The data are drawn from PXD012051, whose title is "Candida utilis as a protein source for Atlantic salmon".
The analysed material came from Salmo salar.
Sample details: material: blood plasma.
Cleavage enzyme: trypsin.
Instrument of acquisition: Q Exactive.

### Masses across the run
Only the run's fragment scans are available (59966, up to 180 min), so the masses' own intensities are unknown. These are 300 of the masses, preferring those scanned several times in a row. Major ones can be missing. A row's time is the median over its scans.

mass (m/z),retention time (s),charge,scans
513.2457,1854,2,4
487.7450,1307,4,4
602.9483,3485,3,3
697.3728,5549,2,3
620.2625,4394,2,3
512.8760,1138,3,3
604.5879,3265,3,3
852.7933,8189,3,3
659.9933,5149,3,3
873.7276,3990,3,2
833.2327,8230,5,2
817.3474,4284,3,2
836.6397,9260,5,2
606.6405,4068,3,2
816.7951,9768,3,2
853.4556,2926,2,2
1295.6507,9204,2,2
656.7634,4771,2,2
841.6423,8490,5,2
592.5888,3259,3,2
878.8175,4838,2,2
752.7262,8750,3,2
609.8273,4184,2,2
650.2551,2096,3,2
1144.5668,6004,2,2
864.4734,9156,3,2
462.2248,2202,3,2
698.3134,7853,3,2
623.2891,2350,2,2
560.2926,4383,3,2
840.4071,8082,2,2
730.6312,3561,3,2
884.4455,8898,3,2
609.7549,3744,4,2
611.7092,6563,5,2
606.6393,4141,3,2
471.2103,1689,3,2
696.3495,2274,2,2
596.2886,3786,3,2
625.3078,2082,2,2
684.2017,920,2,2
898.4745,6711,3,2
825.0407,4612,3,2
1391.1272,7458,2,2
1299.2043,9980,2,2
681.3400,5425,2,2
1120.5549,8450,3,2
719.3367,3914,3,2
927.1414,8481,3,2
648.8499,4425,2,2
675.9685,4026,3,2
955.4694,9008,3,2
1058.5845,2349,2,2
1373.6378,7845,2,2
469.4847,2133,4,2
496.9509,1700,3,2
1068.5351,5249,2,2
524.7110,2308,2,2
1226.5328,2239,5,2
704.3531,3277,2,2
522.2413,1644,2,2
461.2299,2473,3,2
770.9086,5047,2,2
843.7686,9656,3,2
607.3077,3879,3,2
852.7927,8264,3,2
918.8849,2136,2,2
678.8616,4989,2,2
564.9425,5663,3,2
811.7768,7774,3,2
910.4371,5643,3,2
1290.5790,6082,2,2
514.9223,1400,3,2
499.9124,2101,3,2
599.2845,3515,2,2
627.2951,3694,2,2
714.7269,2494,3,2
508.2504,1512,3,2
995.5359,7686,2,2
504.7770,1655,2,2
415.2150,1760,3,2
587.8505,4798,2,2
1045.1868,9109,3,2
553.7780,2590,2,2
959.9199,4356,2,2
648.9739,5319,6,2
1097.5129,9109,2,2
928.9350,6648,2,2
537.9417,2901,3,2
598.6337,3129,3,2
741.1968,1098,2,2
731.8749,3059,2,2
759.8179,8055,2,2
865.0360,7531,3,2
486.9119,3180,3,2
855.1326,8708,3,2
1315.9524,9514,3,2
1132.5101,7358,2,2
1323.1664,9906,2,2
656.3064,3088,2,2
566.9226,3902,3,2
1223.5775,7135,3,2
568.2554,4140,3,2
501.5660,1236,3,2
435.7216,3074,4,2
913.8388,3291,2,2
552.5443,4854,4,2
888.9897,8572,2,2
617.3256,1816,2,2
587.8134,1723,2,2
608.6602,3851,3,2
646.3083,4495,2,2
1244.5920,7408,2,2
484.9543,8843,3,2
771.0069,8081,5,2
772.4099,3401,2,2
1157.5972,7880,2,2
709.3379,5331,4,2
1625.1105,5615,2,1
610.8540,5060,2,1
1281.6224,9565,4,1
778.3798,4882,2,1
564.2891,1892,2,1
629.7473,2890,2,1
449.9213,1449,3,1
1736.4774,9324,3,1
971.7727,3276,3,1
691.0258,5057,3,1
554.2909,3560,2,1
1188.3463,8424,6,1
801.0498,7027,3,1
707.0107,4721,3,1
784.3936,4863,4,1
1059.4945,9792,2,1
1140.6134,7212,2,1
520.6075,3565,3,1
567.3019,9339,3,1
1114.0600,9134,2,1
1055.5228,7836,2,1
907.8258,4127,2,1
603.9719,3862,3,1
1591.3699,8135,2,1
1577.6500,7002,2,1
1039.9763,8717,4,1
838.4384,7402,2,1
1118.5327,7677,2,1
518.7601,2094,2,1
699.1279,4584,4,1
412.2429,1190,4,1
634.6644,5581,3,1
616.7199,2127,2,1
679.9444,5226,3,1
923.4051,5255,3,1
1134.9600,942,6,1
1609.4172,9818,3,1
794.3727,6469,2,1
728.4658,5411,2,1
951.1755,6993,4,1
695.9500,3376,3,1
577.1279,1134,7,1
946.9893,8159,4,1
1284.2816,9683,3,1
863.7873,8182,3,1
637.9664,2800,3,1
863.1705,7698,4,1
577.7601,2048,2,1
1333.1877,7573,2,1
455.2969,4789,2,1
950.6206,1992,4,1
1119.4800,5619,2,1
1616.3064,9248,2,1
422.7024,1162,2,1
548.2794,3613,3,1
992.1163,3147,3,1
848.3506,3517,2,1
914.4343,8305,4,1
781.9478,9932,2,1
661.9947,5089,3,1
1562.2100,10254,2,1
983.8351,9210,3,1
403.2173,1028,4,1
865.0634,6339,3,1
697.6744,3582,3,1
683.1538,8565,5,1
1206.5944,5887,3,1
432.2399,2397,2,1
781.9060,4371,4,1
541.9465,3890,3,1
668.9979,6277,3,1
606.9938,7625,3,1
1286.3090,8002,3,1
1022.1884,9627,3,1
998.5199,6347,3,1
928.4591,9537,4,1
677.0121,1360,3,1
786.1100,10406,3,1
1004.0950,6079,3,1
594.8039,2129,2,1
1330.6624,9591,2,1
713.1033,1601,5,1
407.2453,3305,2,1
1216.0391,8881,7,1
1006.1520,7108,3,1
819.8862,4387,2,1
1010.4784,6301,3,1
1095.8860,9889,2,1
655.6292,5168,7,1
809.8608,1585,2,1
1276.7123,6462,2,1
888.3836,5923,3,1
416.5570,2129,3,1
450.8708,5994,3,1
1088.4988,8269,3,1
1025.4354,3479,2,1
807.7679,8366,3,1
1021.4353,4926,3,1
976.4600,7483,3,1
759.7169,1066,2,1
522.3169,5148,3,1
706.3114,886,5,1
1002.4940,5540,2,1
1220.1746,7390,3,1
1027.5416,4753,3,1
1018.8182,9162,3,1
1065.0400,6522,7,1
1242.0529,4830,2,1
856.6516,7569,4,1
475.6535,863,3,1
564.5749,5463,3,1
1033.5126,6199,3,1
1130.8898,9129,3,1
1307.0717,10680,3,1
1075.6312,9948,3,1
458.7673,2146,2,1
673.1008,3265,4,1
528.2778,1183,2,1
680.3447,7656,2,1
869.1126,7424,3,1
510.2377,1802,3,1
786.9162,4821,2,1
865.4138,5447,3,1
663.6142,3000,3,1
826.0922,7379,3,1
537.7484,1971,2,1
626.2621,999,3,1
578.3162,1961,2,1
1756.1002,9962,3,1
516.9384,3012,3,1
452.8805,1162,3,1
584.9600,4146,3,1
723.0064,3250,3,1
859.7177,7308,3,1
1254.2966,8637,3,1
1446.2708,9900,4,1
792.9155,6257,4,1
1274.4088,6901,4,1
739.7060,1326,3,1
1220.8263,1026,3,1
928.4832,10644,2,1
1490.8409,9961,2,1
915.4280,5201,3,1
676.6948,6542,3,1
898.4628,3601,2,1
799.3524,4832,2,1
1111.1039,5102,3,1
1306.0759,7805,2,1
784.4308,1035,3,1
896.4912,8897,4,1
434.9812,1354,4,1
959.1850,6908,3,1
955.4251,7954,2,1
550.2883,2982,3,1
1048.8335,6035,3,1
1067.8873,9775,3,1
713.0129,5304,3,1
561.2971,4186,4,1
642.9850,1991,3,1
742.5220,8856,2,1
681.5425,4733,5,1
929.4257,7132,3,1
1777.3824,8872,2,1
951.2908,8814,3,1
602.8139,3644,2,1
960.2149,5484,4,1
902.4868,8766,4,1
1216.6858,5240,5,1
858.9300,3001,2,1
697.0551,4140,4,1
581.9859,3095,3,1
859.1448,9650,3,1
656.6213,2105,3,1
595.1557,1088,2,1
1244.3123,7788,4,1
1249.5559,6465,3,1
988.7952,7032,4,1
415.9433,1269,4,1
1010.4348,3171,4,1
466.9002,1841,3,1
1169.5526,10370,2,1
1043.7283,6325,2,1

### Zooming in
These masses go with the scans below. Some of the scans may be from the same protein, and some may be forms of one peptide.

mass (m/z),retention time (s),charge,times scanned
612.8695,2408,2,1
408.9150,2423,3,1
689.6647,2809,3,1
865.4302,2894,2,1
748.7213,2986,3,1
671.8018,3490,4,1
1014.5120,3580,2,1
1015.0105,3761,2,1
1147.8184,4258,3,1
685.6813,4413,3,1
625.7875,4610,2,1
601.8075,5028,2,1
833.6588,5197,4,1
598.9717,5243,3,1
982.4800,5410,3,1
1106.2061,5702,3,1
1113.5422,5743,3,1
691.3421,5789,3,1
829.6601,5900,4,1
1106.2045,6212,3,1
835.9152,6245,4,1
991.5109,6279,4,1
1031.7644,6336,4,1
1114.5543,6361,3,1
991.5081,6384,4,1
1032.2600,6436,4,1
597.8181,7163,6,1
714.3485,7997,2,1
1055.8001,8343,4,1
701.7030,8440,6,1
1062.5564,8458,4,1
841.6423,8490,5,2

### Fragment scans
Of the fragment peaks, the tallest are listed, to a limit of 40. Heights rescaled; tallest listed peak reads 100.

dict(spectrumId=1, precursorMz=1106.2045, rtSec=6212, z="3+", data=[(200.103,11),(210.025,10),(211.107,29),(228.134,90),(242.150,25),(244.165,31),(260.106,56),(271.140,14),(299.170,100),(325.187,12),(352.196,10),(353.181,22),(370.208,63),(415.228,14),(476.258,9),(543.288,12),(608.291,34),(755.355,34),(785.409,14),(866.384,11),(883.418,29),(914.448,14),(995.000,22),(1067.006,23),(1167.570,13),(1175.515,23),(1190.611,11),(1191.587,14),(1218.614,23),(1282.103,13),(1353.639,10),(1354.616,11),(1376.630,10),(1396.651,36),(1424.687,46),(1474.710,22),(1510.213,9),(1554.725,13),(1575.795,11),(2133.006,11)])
Likeliest peptide: VQAAVGPMTESLGEGQGQ[Deamidated]AAKDYIEELQGNPK
How sure: weak
Other candidates: VQAAVGPMTESLGEGQ[Deamidated]GQAAKDYIEELQGNPK [weak]
Positional isomers that this scan does not fully resolve.
Protein: Apolipoprotein A-II (LOC106605687, A0A1S3RYP1) (or a close relative)
Fragment annotation, taking the likeliest candidate:
200.103 → QA internal
211.107 → b2-NH3
228.134 → b2
242.150 → LQ internal
244.165 → y2
271.140 → QAA internal
299.170 → b3
325.187 → AVGP internal
352.196 → b4-H2O
353.181 → b4-NH3
370.208 → b4
415.228 → y4
543.288 → y5
785.409 → y7
914.448 → y8
1067.006 → y20++
1167.570 → b12-NH3
1190.611 → y10
1282.103 → y24++
1353.639 → b14-NH3
1575.795 → y14
2133.006 → y20

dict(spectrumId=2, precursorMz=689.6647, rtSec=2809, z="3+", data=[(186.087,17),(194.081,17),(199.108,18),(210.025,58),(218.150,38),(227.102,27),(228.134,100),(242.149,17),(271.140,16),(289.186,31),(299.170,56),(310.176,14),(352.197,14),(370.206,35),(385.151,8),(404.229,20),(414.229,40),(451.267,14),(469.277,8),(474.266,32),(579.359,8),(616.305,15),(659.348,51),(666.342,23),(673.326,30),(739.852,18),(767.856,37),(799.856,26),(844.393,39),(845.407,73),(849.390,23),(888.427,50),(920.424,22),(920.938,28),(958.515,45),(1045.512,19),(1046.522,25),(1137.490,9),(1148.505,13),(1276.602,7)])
Likeliest peptide: VQAAVGPM[Oxidation]TESLGEGQGQAAK + a sodium ion in place of a proton (+21.982 Da) (site open)
How sure: strong
Protein: Apolipoprotein A-II (LOC106605687, A0A1S3RYP1) (or a close relative)
Fragment annotation:
186.087 → GQ internal
218.150 → y2
228.134 → b2
242.149 → AAV internal
271.140 → QAA internal
289.186 → y3
299.170 → b3
352.197 → b4-H2O
370.206 → b4
451.267 → b5-H2O
469.277 → b5
474.266 → y5
659.348 → y7
767.856 → y16-CH4SO++
799.856 → y16++
845.407 → y9
849.390 → y17++
888.427 → y19-CH4SO++
920.424 → y19++

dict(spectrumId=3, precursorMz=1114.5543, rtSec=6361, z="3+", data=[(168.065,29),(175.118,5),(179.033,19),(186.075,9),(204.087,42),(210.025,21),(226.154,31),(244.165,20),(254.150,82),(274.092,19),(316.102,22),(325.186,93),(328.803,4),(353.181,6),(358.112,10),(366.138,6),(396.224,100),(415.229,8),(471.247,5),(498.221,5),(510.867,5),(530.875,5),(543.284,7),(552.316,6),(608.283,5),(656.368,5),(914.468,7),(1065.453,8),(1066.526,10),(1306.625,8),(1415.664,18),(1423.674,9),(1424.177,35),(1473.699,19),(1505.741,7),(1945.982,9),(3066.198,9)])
Likeliest peptide: [Delta:H(2)C(2)]-VQAAVGPMTESLGEGQGQAAKDYIEELQGNPK
How sure: weak
Protein: Apolipoprotein A-II (LOC106605687, A0A1S3RYP1) (or a close relative), if the peptide is right
Fragment annotation:
226.154 → a2
244.165 → y2
254.150 → b2
325.186 → b3
396.224 → b4
415.229 → y4
543.284 → y5
552.316 → b6
656.368 → y6
914.468 → y8
1066.526 → y20++
1415.664 → y27-NH3++
1424.177 → y27++
1473.699 → y28++
1945.982 → y18

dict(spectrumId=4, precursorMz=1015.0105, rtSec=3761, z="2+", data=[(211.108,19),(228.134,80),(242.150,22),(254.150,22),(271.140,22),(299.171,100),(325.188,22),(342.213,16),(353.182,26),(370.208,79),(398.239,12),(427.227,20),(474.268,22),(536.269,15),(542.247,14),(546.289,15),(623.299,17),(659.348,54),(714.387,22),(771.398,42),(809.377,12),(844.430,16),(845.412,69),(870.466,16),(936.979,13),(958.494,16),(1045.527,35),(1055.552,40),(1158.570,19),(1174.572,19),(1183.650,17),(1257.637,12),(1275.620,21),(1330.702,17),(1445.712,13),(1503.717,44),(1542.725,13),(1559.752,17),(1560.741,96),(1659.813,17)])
Against scan 2, this peptide measures about 37.97 Da lighter. The peaks in common include scan 2's b2, b3, b4, y5, y7 and y9.
Likeliest peptide: VQAAVGPMTESLGEGQGQAAK
How sure: strong
Protein: Apolipoprotein A-II (LOC106605687, A0A1S3RYP1) (or a close relative)
Fragment annotation:
211.108 → b2-NH3
228.134 → b2
242.150 → AAV internal
254.150 → VGP internal
271.140 → QAA internal
299.171 → b3
325.188 → AVGP internal
342.213 → a4
353.182 → b4-NH3
370.208 → b4
474.268 → y5
659.348 → y7
845.412 → y9
958.494 → y10
1045.527 → y11
1174.572 → y12
1275.620 → y13
1503.717 → y15
1542.725 → y16-H2O
1560.741 → y16
1659.813 → y17

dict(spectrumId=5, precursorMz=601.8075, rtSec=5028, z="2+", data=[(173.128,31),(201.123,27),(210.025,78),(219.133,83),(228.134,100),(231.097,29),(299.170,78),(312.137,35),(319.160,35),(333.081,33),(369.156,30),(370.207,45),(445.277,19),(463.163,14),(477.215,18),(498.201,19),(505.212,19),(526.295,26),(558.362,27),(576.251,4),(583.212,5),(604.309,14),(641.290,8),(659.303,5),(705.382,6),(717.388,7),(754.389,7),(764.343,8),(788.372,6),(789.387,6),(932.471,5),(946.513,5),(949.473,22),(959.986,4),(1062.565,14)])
Against scan 4, the neutral mass is about 826.41 Da lighter. Shared peaks include that scan's b2, b3 and b4.
Likeliest peptide: VQAAVGPMTESL
How sure: very strong
Protein: Apolipoprotein A-II (LOC106605687, A0A1S3RYP1)
Fragment annotation:
201.123 → y2-H2O
219.133 → y2
228.134 → b2
231.097 → TE internal
299.170 → b3
370.207 → b4
526.295 → b6
659.303 → y6-H2O
754.389 → b8

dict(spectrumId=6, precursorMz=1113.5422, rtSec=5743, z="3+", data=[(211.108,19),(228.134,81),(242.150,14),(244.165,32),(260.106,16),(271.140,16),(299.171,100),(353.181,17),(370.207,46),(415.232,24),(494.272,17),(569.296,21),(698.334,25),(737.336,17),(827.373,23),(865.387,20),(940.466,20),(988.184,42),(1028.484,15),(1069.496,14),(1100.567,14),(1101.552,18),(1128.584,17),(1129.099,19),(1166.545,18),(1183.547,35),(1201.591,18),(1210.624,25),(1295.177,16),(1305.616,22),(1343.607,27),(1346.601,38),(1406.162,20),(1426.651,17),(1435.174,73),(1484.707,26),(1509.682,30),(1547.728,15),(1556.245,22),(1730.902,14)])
Likeliest peptide: VQAAVGPMTESLGQGQGQAAKDYIEELQGNPK with an aluminium ion in place of three protons (+23.958 Da); the site is not settled
How sure: weak
Protein: Apolipoprotein A-II (LOC106605687, A0A1S3RYP1), if the peptide is right
Fragment annotation:
211.108 → b2-NH3
228.134 → b2
242.150 → AAV internal
244.165 → y2
271.140 → QAA internal
299.171 → b3
353.181 → b4-NH3
370.207 → b4
415.232 → y4
1305.616 → y11
1426.651 → y27-H2O++
1547.728 → y30-NH3++
1556.245 → y30++

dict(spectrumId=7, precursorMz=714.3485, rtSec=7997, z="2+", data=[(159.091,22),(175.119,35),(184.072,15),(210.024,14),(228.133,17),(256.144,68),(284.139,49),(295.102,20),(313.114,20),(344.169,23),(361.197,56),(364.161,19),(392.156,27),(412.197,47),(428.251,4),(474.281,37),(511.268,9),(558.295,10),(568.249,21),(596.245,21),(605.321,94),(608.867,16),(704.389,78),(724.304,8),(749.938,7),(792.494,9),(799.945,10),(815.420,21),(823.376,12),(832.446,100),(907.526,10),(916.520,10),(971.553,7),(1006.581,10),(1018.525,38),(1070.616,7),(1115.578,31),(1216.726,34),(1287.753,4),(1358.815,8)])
Likeliest peptide: [Gln->pyro-Glu]-QGGSPWQVMIWR
How sure: weak
Other candidates: [Gln->pyro-Glu]-QGGSPWQVMLWR [weak]
Leucine and isoleucine cannot be told apart here.
Protein: Coagulation factor IX-like (LOC106612366, A0A1S3SX40)
Fragment annotation, taking the likeliest candidate:
159.091 → imm W
175.119 → y1
228.133 → QV internal
256.144 → PW-CO internal
284.139 → PW internal
295.102 → b4-H2O
313.114 → b4
344.169 → y2-NH3
361.197 → y2
392.156 → b5-H2O
412.197 → PWQ internal
474.281 → y3
511.268 → PWQV internal
558.295 → y8++
568.249 → a6
596.245 → b6
605.321 → y4
704.389 → y5
724.304 → b7
815.420 → y6-NH3
823.376 → b8
832.446 → y6
1018.525 → y7
1115.578 → y8

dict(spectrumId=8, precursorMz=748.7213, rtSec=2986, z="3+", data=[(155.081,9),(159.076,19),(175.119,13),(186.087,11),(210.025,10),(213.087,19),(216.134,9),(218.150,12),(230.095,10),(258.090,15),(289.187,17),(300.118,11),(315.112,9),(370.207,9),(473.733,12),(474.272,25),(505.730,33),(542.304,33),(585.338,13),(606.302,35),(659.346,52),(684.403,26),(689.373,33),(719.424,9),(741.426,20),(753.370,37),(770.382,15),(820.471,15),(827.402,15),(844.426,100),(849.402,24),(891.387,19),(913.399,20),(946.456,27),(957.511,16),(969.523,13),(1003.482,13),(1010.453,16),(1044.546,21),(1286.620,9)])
Compared with scan 4, the neutral mass is about 215.14 Da heavier. Recurring here: scan 4's y5 and y7. Shifted by that mass: scan 4's b4 to 585.338 (b6 here).
Likeliest peptide: SKVQAAVGPMTESLGEGQGQAAK
How sure: strong
Protein: Apolipoprotein A-II (LOC106605687, A0A1S3RYP1) (or a close relative)
Fragment annotation:
216.134 → b2
218.150 → y2
289.187 → y3
370.207 → VQAA internal
474.272 → y5
585.338 → b6
659.346 → y7
684.403 → b7
741.426 → b8
770.382 → y8-H2O
820.471 → b9-H2O
827.402 → y9-H2O
969.523 → b10

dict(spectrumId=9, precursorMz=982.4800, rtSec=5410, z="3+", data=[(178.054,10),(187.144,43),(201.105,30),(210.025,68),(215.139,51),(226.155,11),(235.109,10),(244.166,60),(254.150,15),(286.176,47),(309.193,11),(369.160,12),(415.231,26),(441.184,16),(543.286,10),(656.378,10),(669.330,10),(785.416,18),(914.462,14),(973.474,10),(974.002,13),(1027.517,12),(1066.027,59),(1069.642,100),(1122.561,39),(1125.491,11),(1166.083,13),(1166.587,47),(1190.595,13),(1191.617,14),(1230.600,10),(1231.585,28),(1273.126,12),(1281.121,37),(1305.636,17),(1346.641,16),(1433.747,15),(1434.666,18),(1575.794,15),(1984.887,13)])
Likeliest peptide: VGPMTESLGQGQGQAAKDYIEELQGNPK
How sure: very strong
Protein: Apolipoprotein A-II (LOC106605687, A0A1S3RYP1)
Fragment annotation:
226.155 → a3
244.166 → y2
254.150 → b3
415.231 → y4
543.286 → y5
656.378 → y6
785.416 → y7
914.462 → y8
973.474 → y18++
1066.027 → y20++
1122.561 → y21++
1166.083 → y22++
1190.595 → y10
1230.600 → y23++
1281.121 → y24++
1305.636 → y11
1346.641 → y25++
1433.747 → y12
1575.794 → y14

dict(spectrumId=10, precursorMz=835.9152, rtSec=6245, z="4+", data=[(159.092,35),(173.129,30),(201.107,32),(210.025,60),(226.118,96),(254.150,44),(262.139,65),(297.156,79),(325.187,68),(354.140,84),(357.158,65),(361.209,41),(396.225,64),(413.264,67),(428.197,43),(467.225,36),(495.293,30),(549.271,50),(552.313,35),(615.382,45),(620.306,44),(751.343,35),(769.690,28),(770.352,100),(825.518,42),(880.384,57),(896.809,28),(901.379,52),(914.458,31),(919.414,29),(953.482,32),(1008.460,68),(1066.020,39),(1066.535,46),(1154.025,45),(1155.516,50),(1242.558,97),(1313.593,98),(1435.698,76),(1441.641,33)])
Likeliest peptide: [Delta:H(2)C(2)]-VQAAVGPMTESLGQGQGQAAKDYIEELQGNPK
How sure: weak
Protein: Apolipoprotein A-II (LOC106605687, A0A1S3RYP1), if the peptide is right
Fragment annotation:
254.150 → b2
325.187 → b3
396.225 → b4
495.293 → b5
552.313 → b6
914.458 → y8
1066.020 → y20++
1435.698 → b15-NH3

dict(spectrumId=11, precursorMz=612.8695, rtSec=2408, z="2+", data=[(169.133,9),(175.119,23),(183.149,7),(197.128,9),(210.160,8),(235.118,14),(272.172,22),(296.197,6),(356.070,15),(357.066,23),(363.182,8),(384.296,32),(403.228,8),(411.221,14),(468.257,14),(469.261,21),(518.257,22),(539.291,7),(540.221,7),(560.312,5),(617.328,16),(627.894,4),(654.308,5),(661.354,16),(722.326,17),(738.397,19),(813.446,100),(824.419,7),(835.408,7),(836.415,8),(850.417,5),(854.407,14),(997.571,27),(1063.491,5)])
Likeliest peptide: KVALPVVDQQK
How sure: very strong
Protein: Coagulation factor IX-like (LOC106612366, A0A1S3SX40)
Fragment annotation:
210.160 → b2-H2O
296.197 → b6-NH3++
403.228 → y3
411.221 → PVVD internal
518.257 → y4
617.328 → y5
813.446 → y7
997.571 → y9

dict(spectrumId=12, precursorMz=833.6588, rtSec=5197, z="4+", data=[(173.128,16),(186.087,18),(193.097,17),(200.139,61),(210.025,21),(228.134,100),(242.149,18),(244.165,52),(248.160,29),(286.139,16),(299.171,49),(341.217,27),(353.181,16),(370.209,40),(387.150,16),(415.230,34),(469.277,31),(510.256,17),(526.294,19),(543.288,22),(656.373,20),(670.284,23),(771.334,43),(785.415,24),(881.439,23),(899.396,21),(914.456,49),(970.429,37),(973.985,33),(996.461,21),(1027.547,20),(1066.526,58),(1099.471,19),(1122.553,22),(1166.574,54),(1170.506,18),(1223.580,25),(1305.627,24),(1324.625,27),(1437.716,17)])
Relative to scan 2, this peptide measures about 1264.63 Da heavier. The peaks in common include that scan's b2, b3, b4 and b5.
Likeliest peptide: VQAAVGPM[Oxidation]TESLGEGQGQAAKDYIEELQGNPK
How sure: strong
Protein: Apolipoprotein A-II (LOC106605687, A0A1S3RYP1) (or a close relative)
Fragment annotation:
186.087 → GQ internal
200.139 → a2
228.134 → b2
242.149 → LQ internal
244.165 → y2
299.171 → b3
353.181 → b4-NH3
370.209 → b4
415.230 → y4
469.277 → b5
526.294 → b6
543.288 → y5
656.373 → y6
785.415 → y7
914.456 → y8
1027.547 → y9
1166.574 → y22++
1305.627 → y11

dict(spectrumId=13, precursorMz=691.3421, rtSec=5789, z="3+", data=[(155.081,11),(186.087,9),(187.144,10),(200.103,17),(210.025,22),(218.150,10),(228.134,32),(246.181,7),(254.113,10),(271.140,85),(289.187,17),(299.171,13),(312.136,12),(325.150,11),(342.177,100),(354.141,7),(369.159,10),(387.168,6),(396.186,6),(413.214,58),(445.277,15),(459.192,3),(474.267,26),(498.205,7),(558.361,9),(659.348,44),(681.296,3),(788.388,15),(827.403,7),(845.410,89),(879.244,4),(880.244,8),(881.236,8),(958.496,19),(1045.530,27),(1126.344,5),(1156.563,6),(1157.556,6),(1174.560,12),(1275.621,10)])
Relative to scan 4, this peptide measures about 43.00 Da heavier. The peaks in common include scan 4's y5, y7, y9, y10, y11, y12 and y13. Shifted by that mass: scan 4's b2 to 271.140, b3 to 342.177, b4 to 413.214.
Likeliest peptide: [Carbamyl]-VQAAVGPMTESLGEGQGQAAK
How sure: strong
Protein: Apolipoprotein A-II (LOC106605687, A0A1S3RYP1) (or a close relative)
Fragment annotation:
155.081 → GP internal
186.087 → GQ internal
200.103 → QA internal
218.150 → y2
228.134 → AVG internal
254.113 → b2-NH3
271.140 → b2
289.187 → y3
299.171 → AAVG internal
325.150 → b3-NH3
342.177 → b3
387.168 → GPMT internal
396.186 → b4-NH3
413.214 → b4
459.192 → PMTE internal
474.267 → y5
659.348 → y7
788.388 → y8
827.403 → y9-H2O
845.410 → y9
958.496 → y10
1045.530 → y11
1156.563 → y12-H2O
1157.556 → y12-H2O 13C
1174.560 → y12
1275.621 → y13

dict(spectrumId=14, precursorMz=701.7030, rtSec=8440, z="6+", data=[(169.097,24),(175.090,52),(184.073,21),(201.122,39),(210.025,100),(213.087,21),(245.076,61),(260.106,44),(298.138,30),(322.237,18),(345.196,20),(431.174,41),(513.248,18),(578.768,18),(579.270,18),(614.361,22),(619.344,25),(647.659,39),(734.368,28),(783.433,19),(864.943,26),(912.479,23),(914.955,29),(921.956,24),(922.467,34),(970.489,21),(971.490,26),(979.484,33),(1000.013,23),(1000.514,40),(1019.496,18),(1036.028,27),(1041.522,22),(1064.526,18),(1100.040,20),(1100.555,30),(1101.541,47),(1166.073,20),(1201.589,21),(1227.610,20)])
Likeliest peptide: no reliable match

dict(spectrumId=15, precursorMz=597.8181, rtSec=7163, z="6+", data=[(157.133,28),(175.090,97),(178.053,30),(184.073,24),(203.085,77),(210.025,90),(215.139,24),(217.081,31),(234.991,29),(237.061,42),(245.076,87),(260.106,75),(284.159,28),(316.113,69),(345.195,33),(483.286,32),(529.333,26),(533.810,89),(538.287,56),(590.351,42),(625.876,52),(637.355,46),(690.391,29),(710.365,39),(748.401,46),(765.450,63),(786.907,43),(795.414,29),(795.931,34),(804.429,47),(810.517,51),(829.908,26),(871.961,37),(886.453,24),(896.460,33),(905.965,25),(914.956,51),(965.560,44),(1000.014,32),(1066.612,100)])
Likeliest peptide: MAGLGLYGHYVRPHVGTYLDEAITSIKVYLDK via the M+2 peak
How sure: strong
Protein: a variant or close relative of Apolipoprotein A-II (LOC106605687, A0A1S3RYP1)
Fragment annotation:
175.090 → a2
203.085 → b2
215.139 → IT internal
217.081 → DE-CO internal
245.076 → DE internal
260.106 → b3
316.113 → DEA internal
483.286 → y8++
533.810 → y9++
538.287 → y4
590.351 → y10++
625.876 → y11++
637.355 → y5
690.391 → y12++
765.450 → y6
795.931 → y14-NH3++
896.460 → b17-H2O++
965.560 → y8
1066.612 → y9

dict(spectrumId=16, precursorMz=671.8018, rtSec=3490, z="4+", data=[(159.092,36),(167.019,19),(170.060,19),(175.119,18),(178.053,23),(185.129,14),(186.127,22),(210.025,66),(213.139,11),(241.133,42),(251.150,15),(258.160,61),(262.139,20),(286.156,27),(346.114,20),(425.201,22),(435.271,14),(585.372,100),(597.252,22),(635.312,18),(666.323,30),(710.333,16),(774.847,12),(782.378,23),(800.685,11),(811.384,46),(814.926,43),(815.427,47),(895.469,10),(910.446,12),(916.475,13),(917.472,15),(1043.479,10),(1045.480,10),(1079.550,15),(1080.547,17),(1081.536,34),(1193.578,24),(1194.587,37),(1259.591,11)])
Likeliest peptide: WVVSSAHC[Carbamidomethyl]MHETPDHVTIGDYDK
How sure: strong
Protein: a variant or close relative of Coagulation factor IX-like (LOC106612366, A0A1S3SX40)
Fragment annotation:
159.092 → imm W
258.160 → a2
262.139 → y2
286.156 → b2
425.201 → y3
597.252 → y5
710.333 → y6
811.384 → y7
910.446 → y8
1259.591 → y11

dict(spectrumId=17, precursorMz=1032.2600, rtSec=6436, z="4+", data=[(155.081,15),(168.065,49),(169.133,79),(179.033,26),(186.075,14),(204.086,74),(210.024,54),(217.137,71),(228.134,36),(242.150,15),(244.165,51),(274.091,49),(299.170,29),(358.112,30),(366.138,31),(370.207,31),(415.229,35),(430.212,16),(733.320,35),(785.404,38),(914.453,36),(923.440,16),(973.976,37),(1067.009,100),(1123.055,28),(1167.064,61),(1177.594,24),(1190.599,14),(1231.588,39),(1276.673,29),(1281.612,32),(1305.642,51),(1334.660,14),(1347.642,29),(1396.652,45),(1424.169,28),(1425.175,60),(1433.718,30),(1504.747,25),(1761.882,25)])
Likeliest peptide: LMNAYSKVQAAVGPMTESLGEGQGQAAKDYIEELQGNPK via the M+3 peak
How sure: weak
Other candidates: LMNAYSKVQAAVGPMTESLGEGQGQ[Deamidated]AAKDYIEELQGNPK via the M+2 peak [very weak]; LMNAYSKVQAAVGPMTESLGEGQ[Deamidated]GQAAKDYIEELQGNPK via the M+2 peak [very weak]
Either deamidation, or the instrument picked a heavier isotope.
Protein: Apolipoprotein A-II (LOC106605687, A0A1S3RYP1) (or a close relative)
Fragment annotation, taking the likeliest candidate:
217.137 → a2
228.134 → AVG internal
242.150 → AAV internal
244.165 → y2
299.170 → VQA internal
370.207 → VQAA internal
415.229 → y4
430.212 → b4
785.404 → y7
914.453 → y8
1123.055 → y21++
1177.594 → b11
1190.599 → y10
1276.673 → b12
1281.612 → y24++
1305.642 → y11
1424.169 → y27++
1433.718 → y12
1504.747 → y13

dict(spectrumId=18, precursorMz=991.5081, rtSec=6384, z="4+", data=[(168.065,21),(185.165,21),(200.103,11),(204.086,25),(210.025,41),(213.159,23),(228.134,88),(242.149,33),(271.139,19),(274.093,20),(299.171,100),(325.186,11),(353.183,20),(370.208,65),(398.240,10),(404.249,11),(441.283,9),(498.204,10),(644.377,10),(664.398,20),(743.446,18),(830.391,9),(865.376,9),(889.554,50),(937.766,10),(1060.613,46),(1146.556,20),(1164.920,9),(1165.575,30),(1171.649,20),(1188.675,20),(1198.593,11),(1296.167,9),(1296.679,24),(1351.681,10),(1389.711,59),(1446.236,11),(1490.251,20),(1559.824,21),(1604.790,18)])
Likeliest peptide: VQAAVGPMTESLGEGQGQAAKDYIEELQGNPKFLSAVK via the M+2 peak
How sure: moderate
Other candidates: VQAAVGPMTESLGEGQ[Deamidated]GQAAKDYIEELQGNPKFLSAVK via the M+1 peak [very weak]; VQAAVGPMTESLGEGQGQ[Deamidated]AAKDYIEELQGNPKFLSAVK via the M+1 peak [very weak]
Either deamidation, or the instrument picked a heavier isotope.
Protein: Apolipoprotein A-II (LOC106605687, A0A1S3RYP1) (or a close relative)
Fragment annotation, taking the likeliest candidate:
200.103 → QA internal
228.134 → b2
242.149 → LQ internal
271.139 → QAA internal
299.171 → b3
325.186 → AVGP internal
353.183 → b4-NH3
370.208 → b4
404.249 → y4
644.377 → PKFLSA internal
664.398 → y6
889.554 → y8
1060.613 → y10
1164.920 → y33+++
1171.649 → y11-NH3
1188.675 → y11
1296.167 → y24++
1296.679 → y24++ 13C
1351.681 → y25-H2O++
1559.824 → y14

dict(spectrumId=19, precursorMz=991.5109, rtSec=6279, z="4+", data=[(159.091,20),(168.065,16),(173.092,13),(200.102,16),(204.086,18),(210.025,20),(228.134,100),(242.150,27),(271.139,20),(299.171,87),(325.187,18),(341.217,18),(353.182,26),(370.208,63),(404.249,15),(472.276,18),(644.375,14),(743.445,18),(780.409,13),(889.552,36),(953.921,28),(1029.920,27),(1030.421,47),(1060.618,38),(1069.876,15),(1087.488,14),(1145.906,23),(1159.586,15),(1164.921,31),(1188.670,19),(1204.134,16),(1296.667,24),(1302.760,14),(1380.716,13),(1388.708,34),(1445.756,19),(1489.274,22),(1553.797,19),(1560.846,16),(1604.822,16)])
Likeliest peptide: VQAAVGPMTESLGEGQGQAAKDYIEELQGNPKFLSAVK via the M+2 peak
How sure: moderate
Other candidates: VQAAVGPMTESLGEGQGQ[Deamidated]AAKDYIEELQGNPKFLSAVK via the M+1 peak [very weak]
Either deamidation, or the instrument picked a heavier isotope.
Protein: Apolipoprotein A-II (LOC106605687, A0A1S3RYP1) (or a close relative)
Fragment annotation, taking the likeliest candidate:
200.102 → QA internal
228.134 → b2
242.150 → LQ internal
271.139 → QAA internal
299.171 → b3
325.187 → AVGP internal
353.182 → b4-NH3
370.208 → b4
404.249 → y4
644.375 → PKFLSA internal
889.552 → y8
1060.618 → y10
1069.876 → y30+++
1145.906 → y32+++
1164.921 → y33+++
1188.670 → y11
1445.756 → y27++
1489.274 → y28++
1553.797 → y29++

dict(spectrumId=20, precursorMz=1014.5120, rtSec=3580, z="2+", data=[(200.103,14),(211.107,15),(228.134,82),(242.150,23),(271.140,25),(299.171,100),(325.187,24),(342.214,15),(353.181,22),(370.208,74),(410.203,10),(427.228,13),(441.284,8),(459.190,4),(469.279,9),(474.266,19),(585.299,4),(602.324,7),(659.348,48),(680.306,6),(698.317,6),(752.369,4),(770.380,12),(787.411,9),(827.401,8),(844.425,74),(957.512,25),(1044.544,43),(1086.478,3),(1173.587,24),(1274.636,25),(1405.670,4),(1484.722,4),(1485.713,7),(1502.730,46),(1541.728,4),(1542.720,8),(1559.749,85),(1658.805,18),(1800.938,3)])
Compared with scan 5, the neutral mass is about 825.41 Da heavier. The peaks in common include scan 5's b2, b3 and b4. Moved by the same mass: that scan's y2 to 1044.544 (y11 here).
Likeliest peptide: VQAAVGPMTESLGQGQGQAAK
How sure: very strong
Protein: Apolipoprotein A-II (LOC106605687, A0A1S3RYP1)
Fragment annotation:
200.103 → QA internal
211.107 → b2-NH3
228.134 → b2
242.150 → AAV internal
271.140 → QAA internal
299.171 → b3
325.187 → AVGP internal
342.214 → a4
353.181 → b4-NH3
370.208 → b4
441.284 → a5
459.190 → PMTE internal
469.279 → b5
474.266 → y5
585.299 → y6-NH3
602.324 → y6
659.348 → y7
770.380 → y8-NH3
787.411 → y8
827.401 → y9-NH3
844.425 → y9
957.512 → y10
1044.544 → y11
1173.587 → y12
1274.636 → y13
1405.670 → y14
1484.722 → y15-H2O
1485.713 → y15-NH3
1502.730 → y15
1541.728 → y16-H2O
1542.720 → y16-NH3
1559.749 → y16
1658.805 → y17

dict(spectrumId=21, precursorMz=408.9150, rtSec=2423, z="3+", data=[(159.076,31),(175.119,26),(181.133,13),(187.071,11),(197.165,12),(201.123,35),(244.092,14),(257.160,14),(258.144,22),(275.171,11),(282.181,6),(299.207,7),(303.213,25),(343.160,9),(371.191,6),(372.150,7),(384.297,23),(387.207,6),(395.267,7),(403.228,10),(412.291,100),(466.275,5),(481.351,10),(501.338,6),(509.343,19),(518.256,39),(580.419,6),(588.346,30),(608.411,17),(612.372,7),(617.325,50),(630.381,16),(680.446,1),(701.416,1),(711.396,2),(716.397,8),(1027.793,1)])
Same neutral mass as scan 11, in a different charge state and at about the same time. The peaks in common include that scan's y3, y4 and y5.
Likeliest peptide: KVALPVVDQQK
How sure: very strong
Protein: Coagulation factor IX-like (LOC106612366, A0A1S3SX40)
Fragment annotation:
244.092 → DQ internal
257.160 → y2-H2O
258.144 → y2-NH3
275.171 → y2
282.181 → b3-NH3
299.207 → b3
343.160 → VDQ internal
372.150 → DQQ internal
384.297 → a4
395.267 → b4-NH3
403.228 → y3
412.291 → b4
481.351 → a5
509.343 → b5
518.256 → y4
580.419 → a6
608.411 → b6
617.325 → y5
716.397 → y6

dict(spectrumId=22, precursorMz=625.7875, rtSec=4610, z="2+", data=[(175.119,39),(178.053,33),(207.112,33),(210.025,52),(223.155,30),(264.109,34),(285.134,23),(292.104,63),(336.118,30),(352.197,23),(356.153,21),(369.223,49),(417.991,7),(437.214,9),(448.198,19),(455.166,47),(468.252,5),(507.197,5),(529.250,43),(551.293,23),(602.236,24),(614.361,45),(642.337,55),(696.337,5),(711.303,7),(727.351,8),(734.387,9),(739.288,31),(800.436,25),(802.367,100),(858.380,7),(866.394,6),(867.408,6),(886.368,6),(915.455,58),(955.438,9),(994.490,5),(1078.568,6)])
Likeliest peptide: DGYLC[Carbamidomethyl]LC[Carbamidomethyl]PPR
How sure: very strong
Protein: Coagulation factor IX-like (LOC106612366, A0A1S3SX40)
Fragment annotation:
175.119 → y1
336.118 → b3
352.197 → y3-NH3
369.223 → y3
529.250 → y4
642.337 → y5
802.367 → y6
915.455 → y7

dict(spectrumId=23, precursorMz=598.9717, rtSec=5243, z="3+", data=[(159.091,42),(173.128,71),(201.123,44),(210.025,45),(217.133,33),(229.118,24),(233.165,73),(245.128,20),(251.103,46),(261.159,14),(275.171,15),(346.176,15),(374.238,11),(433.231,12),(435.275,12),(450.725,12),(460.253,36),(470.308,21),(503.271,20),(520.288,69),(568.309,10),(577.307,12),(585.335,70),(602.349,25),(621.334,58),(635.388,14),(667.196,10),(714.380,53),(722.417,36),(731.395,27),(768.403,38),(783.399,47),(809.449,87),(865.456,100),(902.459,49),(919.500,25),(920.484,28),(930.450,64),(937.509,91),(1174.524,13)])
Likeliest peptide: RSLLDESEPFTPTFR
How sure: very strong
Protein: a variant or close relative of Coagulation factor IX-like (LOC106612366, A0A1S3SX40)
Fragment annotation:
346.176 → PFT internal
433.231 → y7++
470.308 → b4
520.288 → y4
568.309 → b5-NH3
585.335 → b5
621.334 → y5
714.380 → b6
768.403 → y6
783.399 → b7-H2O
865.456 → y7
902.459 → a8
930.450 → b8
Probably mixed in: FIQSSISFLR/2 at m/z 599.33, with b2 261.159, y5 635.388, y6 722.417, y7 809.449, y8 937.509

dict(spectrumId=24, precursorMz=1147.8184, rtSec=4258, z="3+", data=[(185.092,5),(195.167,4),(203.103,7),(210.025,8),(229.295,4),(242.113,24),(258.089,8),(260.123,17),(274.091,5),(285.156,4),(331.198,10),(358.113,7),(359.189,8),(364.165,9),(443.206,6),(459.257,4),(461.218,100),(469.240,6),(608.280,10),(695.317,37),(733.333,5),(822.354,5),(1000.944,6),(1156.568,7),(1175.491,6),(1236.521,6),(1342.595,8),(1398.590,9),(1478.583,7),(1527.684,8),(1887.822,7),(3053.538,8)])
Likeliest peptide: TTGVQC[Carbamidomethyl]SC[Carbamidomethyl]AEGYQLDEDGKTC[Carbamidomethyl]SEAVSFPC[Carbamidomethyl]GK
How sure: strong
Protein: Coagulation factor IX-like (LOC106612366, A0A1S3SX40)
Fragment annotation:
185.092 → b2-H2O
203.103 → b2
242.113 → b3-H2O
258.089 → PC[Carbamidomethyl] internal
260.123 → b3
285.156 → GVQ internal
331.198 → a4
359.189 → b4
364.165 → y3
443.206 → y4-H2O
461.218 → y4
469.240 → b5-H2O
608.280 → y5
695.317 → y6
1342.595 → y12
1527.684 → y14

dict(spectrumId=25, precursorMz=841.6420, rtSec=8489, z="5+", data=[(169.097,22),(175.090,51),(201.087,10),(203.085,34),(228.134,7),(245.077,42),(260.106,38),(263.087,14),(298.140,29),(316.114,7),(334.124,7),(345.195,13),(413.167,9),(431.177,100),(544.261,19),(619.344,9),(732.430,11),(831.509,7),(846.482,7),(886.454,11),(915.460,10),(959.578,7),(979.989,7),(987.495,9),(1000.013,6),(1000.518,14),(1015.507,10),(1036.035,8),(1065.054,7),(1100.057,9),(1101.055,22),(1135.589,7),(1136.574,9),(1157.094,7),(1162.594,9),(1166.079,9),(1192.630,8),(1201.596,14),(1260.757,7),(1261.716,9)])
Likeliest peptide: MAGLGLYGHYVRPHVGTYLDEAITSIKVYLDKVLPAED
How sure: weak
Protein: a variant or close relative of Apolipoprotein A-II (LOC106605687, A0A1S3RYP1), if the peptide is right
Fragment annotation:
169.097 → PA internal
175.090 → a2
201.087 → EA internal
203.085 → b2
228.134 → GLG internal
245.077 → y2-H2O
260.106 → b3
263.087 → y2
298.140 → PAE internal
316.114 → y3-H2O
334.124 → y3
413.167 → y4-H2O
431.177 → y4
544.261 → y5
886.454 → y8
1101.055 → b20++

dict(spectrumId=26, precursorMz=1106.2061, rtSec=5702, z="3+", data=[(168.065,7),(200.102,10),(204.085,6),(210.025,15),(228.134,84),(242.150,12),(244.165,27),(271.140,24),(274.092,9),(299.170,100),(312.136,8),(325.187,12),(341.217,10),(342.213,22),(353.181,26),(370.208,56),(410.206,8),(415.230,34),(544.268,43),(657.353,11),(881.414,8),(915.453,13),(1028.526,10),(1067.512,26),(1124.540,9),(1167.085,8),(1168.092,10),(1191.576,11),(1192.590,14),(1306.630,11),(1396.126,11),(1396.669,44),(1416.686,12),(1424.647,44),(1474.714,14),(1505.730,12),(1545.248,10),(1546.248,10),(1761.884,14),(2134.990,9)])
Compared with scan 12, this peptide measures about 15.01 Da lighter. Shared peaks include that scan's b2, b3, b4, y2 and y4.
Likeliest peptide: VQAAVGPMTESLGEGQGQAAKDYIEELQ[Deamidated]GNPK
How sure: strong
Protein: Apolipoprotein A-II (LOC106605687, A0A1S3RYP1) (or a close relative)
Fragment annotation:
200.102 → QA internal
228.134 → b2
242.150 → AAV internal
244.165 → y2
271.140 → QAA internal
299.170 → b3
325.187 → AVGP internal
342.213 → a4
353.181 → b4-NH3
370.208 → b4
415.230 → y4
544.268 → y5
657.353 → y6
915.453 → y8
1028.526 → y9
1167.085 → y22++
1191.576 → y10
1192.590 → b24-H2O++
1306.630 → y11
1416.686 → y12-H2O
1424.647 → y27++
1505.730 → y13
1545.248 → y30++
1761.884 → y16

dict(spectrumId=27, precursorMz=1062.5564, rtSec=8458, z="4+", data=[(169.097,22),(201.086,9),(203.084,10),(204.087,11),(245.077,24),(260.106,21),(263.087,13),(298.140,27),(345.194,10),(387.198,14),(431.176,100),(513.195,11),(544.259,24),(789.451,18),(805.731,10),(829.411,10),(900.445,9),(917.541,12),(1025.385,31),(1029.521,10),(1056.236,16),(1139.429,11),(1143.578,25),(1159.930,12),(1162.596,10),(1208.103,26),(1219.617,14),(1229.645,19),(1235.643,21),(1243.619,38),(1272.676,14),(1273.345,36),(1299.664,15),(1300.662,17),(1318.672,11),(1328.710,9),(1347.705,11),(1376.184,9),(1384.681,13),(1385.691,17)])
Likeliest peptide: MAGLGLYGHYVRPHVGTYLDEAITSIK[Carbamyl]VYLDKVLPAED
How sure: very weak
Other candidates: MAGLGLYGHYVRPHVGTYLDEAITSIKVYLDK[Carbamyl]VLPAED [very weak]
Positional isomers that this scan does not fully resolve.
Protein: a variant or close relative of Apolipoprotein A-II (LOC106605687, A0A1S3RYP1), if the peptide is right
Fragment annotation, taking the likeliest candidate:
169.097 → PA internal
201.086 → EA internal
203.084 → b2
245.077 → y2-H2O
260.106 → b3
263.087 → y2
298.140 → PAE internal
431.176 → y4
544.259 → y5
900.445 → b9
1162.596 → y10
1235.643 → y32+++
1273.345 → y33+++
1300.662 → b12-H2O
1318.672 → b12

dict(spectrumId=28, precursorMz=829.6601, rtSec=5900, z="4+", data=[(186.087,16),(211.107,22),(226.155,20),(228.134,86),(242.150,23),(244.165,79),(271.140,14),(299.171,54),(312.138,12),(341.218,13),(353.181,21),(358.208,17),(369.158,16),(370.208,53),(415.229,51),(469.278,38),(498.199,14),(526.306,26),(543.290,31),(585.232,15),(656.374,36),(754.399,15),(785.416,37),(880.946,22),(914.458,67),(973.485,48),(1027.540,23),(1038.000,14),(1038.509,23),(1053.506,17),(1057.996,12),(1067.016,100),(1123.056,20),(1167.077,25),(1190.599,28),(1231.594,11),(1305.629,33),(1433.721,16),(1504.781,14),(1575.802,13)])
Compared with scan 26, the neutral mass is about 0.99 Da lighter. Shared peaks include scan 26's b2, b3, b4, y2 and y4. Shifted by that mass: that scan's y5 to 543.290, y6 to 656.374, y8 to 914.458, y9 to 1027.540, y10 to 1190.599.
Likeliest peptide: VQAAVGPMTESLGEGQGQAAKDYIEELQGNPK
How sure: very strong
Protein: Apolipoprotein A-II (LOC106605687, A0A1S3RYP1) (or a close relative)
Fragment annotation:
186.087 → GQ internal
211.107 → b2-NH3
226.155 → y2-H2O
228.134 → b2
242.150 → LQ internal
244.165 → y2
271.140 → QAA internal
299.171 → b3
353.181 → b4-NH3
358.208 → y3
370.208 → b4
415.229 → y4
469.278 → b5
543.290 → y5
656.374 → y6
754.399 → b8
785.416 → y7
880.946 → y16++
914.458 → y8
973.485 → y18++
1027.540 → y9
1038.000 → y19++
1038.509 → y19++ 13C
1053.506 → b11-H2O
1057.996 → y20-NH3++
1123.056 → y21++
1190.599 → y10
1305.629 → y11
1433.721 → y12
1575.802 → y14

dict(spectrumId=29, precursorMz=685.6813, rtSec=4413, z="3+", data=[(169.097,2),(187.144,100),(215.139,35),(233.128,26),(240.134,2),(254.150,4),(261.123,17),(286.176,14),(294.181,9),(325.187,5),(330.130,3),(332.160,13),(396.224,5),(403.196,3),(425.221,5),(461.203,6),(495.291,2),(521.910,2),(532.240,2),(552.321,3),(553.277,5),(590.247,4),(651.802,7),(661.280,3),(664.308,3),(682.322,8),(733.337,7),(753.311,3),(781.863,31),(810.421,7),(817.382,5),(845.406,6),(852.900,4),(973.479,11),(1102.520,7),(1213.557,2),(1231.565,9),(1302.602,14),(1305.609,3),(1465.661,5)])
Likeliest peptide: [Delta:H(2)C(2)]-VQAAVGPMTESLGEGQGQAAK
How sure: weak
Protein: Apolipoprotein A-II (LOC106605687, A0A1S3RYP1) (or a close relative), if the peptide is right
Fragment annotation:
254.150 → b2
325.187 → b3
396.224 → b4
495.291 → b5
845.406 → y9

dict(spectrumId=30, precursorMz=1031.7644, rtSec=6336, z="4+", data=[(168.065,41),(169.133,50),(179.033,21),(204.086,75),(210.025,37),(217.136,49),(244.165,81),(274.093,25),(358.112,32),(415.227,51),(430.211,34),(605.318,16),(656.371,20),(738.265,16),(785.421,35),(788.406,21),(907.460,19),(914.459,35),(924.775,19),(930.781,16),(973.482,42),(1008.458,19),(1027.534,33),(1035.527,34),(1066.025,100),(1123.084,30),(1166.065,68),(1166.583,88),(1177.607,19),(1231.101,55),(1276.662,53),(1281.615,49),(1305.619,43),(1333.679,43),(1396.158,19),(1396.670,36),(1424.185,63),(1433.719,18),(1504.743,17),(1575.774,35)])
Likeliest peptide: LMNAYSKVQAAVGPMTESLGQGQGQAAKDYIEELQGNPK via the M+2 peak
How sure: moderate
Other candidates: LMNAYSKVQAAVGPMTESLGEGQGQAAKDYIEELQGNPK via the M+1 peak [very weak]
The fragments do not clearly separate these candidates.
Protein: Apolipoprotein A-II (LOC106605687, A0A1S3RYP1), if the peptide is right
Fragment annotation, taking the likeliest candidate:
217.136 → a2
244.165 → y2
415.227 → y4
430.211 → b4
656.371 → y6
785.421 → y7
788.406 → y14++
907.460 → b8
914.459 → y8
973.482 → y18++
1027.534 → y9
1035.527 → b9
1066.025 → y20++
1166.065 → y22++
1177.607 → b11
1276.662 → b12
1305.619 → y11
1333.679 → b13
1433.719 → y12
1504.743 → y13
1575.774 → y14

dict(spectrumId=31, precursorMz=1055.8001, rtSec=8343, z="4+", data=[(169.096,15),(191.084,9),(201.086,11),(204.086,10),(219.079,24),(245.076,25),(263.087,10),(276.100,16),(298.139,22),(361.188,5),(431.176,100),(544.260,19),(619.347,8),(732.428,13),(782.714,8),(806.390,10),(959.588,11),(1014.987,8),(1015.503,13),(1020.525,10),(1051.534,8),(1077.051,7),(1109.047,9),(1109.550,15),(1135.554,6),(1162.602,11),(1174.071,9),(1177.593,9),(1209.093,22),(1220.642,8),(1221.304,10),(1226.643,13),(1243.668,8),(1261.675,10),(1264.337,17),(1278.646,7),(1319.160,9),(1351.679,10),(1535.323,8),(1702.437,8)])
Likeliest peptide: M[Oxidation]AGLGLYGHYVRPHVGTYLDEAITSIKVYLDKVLPAED
How sure: strong
Protein: a variant or close relative of Apolipoprotein A-II (LOC106605687, A0A1S3RYP1)
Fragment annotation:
169.096 → PA internal
191.084 → a2
201.086 → EA internal
219.079 → b2
245.076 → y2-H2O
263.087 → y2
276.100 → b3
298.139 → PAE internal
431.176 → y4
544.260 → y5
782.714 → b21+++
806.390 → b22+++
1015.503 → b10-CH4SO
1051.534 → b19++
1109.047 → b20++
1109.550 → b20++ 13C
1162.602 → y10
1209.093 → b22++
1221.304 → y32+++
1261.675 → y11

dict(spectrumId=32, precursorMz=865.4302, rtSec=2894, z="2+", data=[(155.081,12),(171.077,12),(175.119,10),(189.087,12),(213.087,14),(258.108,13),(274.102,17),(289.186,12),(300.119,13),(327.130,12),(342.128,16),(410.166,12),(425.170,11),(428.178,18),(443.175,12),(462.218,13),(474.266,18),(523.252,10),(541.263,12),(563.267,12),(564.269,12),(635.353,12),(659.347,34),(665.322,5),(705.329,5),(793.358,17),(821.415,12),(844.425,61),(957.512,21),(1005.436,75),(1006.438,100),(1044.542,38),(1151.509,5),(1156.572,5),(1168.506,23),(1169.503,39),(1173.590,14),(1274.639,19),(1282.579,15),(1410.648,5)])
Compared with scan 20, this peptide measures about 298.16 Da lighter. Recurring here: scan 20's y5, y7, y9, y10, y11, y12 and y13.
Likeliest peptide: AVGPMTESLGQGQGQAAK
How sure: strong
Protein: Apolipoprotein A-II (LOC106605687, A0A1S3RYP1)
Fragment annotation:
289.186 → y3
474.266 → y5
659.347 → y7
844.425 → y9
957.512 → y10
1044.542 → y11
1173.590 → y12
1274.639 → y13

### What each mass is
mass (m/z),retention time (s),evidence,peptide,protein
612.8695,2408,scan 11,KVALPVVDQQK,Coagulation factor IX-like (A0A1S3SX40)
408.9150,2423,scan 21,KVALPVVDQQK,Coagulation factor IX-like (A0A1S3SX40)
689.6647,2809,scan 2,"VQAAVGPM[Oxidation]TESLGEGQGQAAK plus a sodium ion in place of a proton (+21.982 Da), site not determined",Apolipoprotein A-II (A0A1S3RYP1) (or a close relative)
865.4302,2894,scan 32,AVGPMTESLGQGQGQAAK,Apolipoprotein A-II (A0A1S3RYP1)
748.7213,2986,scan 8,SKVQAAVGPMTESLGEGQGQAAK,Apolipoprotein A-II (A0A1S3RYP1) (or a close relative)
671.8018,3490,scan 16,WVVSSAHC[Carbamidomethyl]MHETPDHVTIGDYDK,a variant or close relative of Coagulation factor IX-like (A0A1S3SX40)
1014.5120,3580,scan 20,VQAAVGPMTESLGQGQGQAAK,Apolipoprotein A-II (A0A1S3RYP1)
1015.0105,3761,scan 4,VQAAVGPMTESLGEGQGQAAK,Apolipoprotein A-II (A0A1S3RYP1) (or a close relative)
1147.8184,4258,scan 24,TTGVQC[Carbamidomethyl]SC[Carbamidomethyl]AEGYQLDEDGKTC[Carbamidomethyl]SEAVSFPC[Carbamidomethyl]GK,Coagulation factor IX-like (A0A1S3SX40)
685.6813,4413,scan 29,[Delta:H(2)C(2)]-VQAAVGPMTESLGEGQGQAAK (only a guess),"Apolipoprotein A-II (A0A1S3RYP1) (or a close relative), if the peptide is right"
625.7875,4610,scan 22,DGYLC[Carbamidomethyl]LC[Carbamidomethyl]PPR,Coagulation factor IX-like (A0A1S3SX40)
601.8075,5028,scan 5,VQAAVGPMTESL,Apolipoprotein A-II (A0A1S3RYP1)
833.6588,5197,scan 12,VQAAVGPM[Oxidation]TESLGEGQGQAAKDYIEELQGNPK,Apolipoprotein A-II (A0A1S3RYP1) (or a close relative)
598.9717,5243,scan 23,RSLLDESEPFTPTFR,a variant or close relative of Coagulation factor IX-like (A0A1S3SX40)
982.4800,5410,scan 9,VGPMTESLGQGQGQAAKDYIEELQGNPK,Apolipoprotein A-II (A0A1S3RYP1)
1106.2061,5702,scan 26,VQAAVGPMTESLGEGQGQAAKDYIEELQ[Deamidated]GNPK,Apolipoprotein A-II (A0A1S3RYP1) (or a close relative)
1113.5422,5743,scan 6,"VQAAVGPMTESLGQGQGQAAKDYIEELQGNPK and an aluminium ion in place of three protons (+23.958 Da), position not fixed by the fragments (only a guess)","Apolipoprotein A-II (A0A1S3RYP1), if the peptide is right"
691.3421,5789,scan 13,[Carbamyl]-VQAAVGPMTESLGEGQGQAAK,Apolipoprotein A-II (A0A1S3RYP1) (or a close relative)
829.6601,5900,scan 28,VQAAVGPMTESLGEGQGQAAKDYIEELQGNPK,Apolipoprotein A-II (A0A1S3RYP1) (or a close relative)
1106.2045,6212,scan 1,VQAAVGPMTESLGEGQGQ[Deamidated]AAKDYIEELQGNPK (site uncertain),Apolipoprotein A-II (A0A1S3RYP1) (or a close relative)
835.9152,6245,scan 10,[Delta:H(2)C(2)]-VQAAVGPMTESLGQGQGQAAKDYIEELQGNPK (only a guess),"Apolipoprotein A-II (A0A1S3RYP1), if the peptide is right"
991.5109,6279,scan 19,VQAAVGPMTESLGEGQGQAAKDYIEELQGNPKFLSAVK via the M+2 peak (uncertain),Apolipoprotein A-II (A0A1S3RYP1) (or a close relative)
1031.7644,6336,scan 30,LMNAYSKVQAAVGPMTESLGQGQGQAAKDYIEELQGNPK via the M+2 peak (uncertain),"Apolipoprotein A-II (A0A1S3RYP1), if the peptide is right"
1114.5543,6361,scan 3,[Delta:H(2)C(2)]-VQAAVGPMTESLGEGQGQAAKDYIEELQGNPK (only a guess),"Apolipoprotein A-II (A0A1S3RYP1) (or a close relative), if the peptide is right"
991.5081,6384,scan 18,VQAAVGPMTESLGEGQGQAAKDYIEELQGNPKFLSAVK via the M+2 peak (uncertain),Apolipoprotein A-II (A0A1S3RYP1) (or a close relative)
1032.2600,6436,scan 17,LMNAYSKVQAAVGPMTESLGEGQGQAAKDYIEELQGNPK via the M+3 peak (uncertain),Apolipoprotein A-II (A0A1S3RYP1) (or a close relative)
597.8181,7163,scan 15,MAGLGLYGHYVRPHVGTYLDEAITSIKVYLDK via the M+2 peak,a variant or close relative of Apolipoprotein A-II (A0A1S3RYP1)
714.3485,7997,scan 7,[Gln->pyro-Glu]-QGGSPWQVMIWR (I or L uncertain),Coagulation factor IX-like (A0A1S3SX40)
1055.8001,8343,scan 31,M[Oxidation]AGLGLYGHYVRPHVGTYLDEAITSIKVYLDKVLPAED,a variant or close relative of Apolipoprotein A-II (A0A1S3RYP1)
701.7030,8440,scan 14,no label,-
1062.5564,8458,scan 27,MAGLGLYGHYVRPHVGTYLDEAITSIK[Carbamyl]VYLDKVLPAED (only a guess),"a variant or close relative of Apolipoprotein A-II (A0A1S3RYP1), if the peptide is right"
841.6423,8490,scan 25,MAGLGLYGHYVRPHVGTYLDEAITSIKVYLDKVLPAED (uncertain),"a variant or close relative of Apolipoprotein A-II (A0A1S3RYP1), if the peptide is right"

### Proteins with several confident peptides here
- Scans 1, 2, 4, 5, 8, 9, 12, 13, 15, 17, 18, 19, 20, 26, 28, 31 and 32: 11 peptides of Apolipoprotein A-II (LOC106605687, A0A1S3RYP1) or of its close relatives. Scans 3, 6, 10, 25, 27, 29 and 30 may belong here too.
- Scans 7, 11, 16, 21, 22, 23 and 24: 6 peptides of Coagulation factor IX-like (LOC106612366, A0A1S3SX40) or of its close relatives.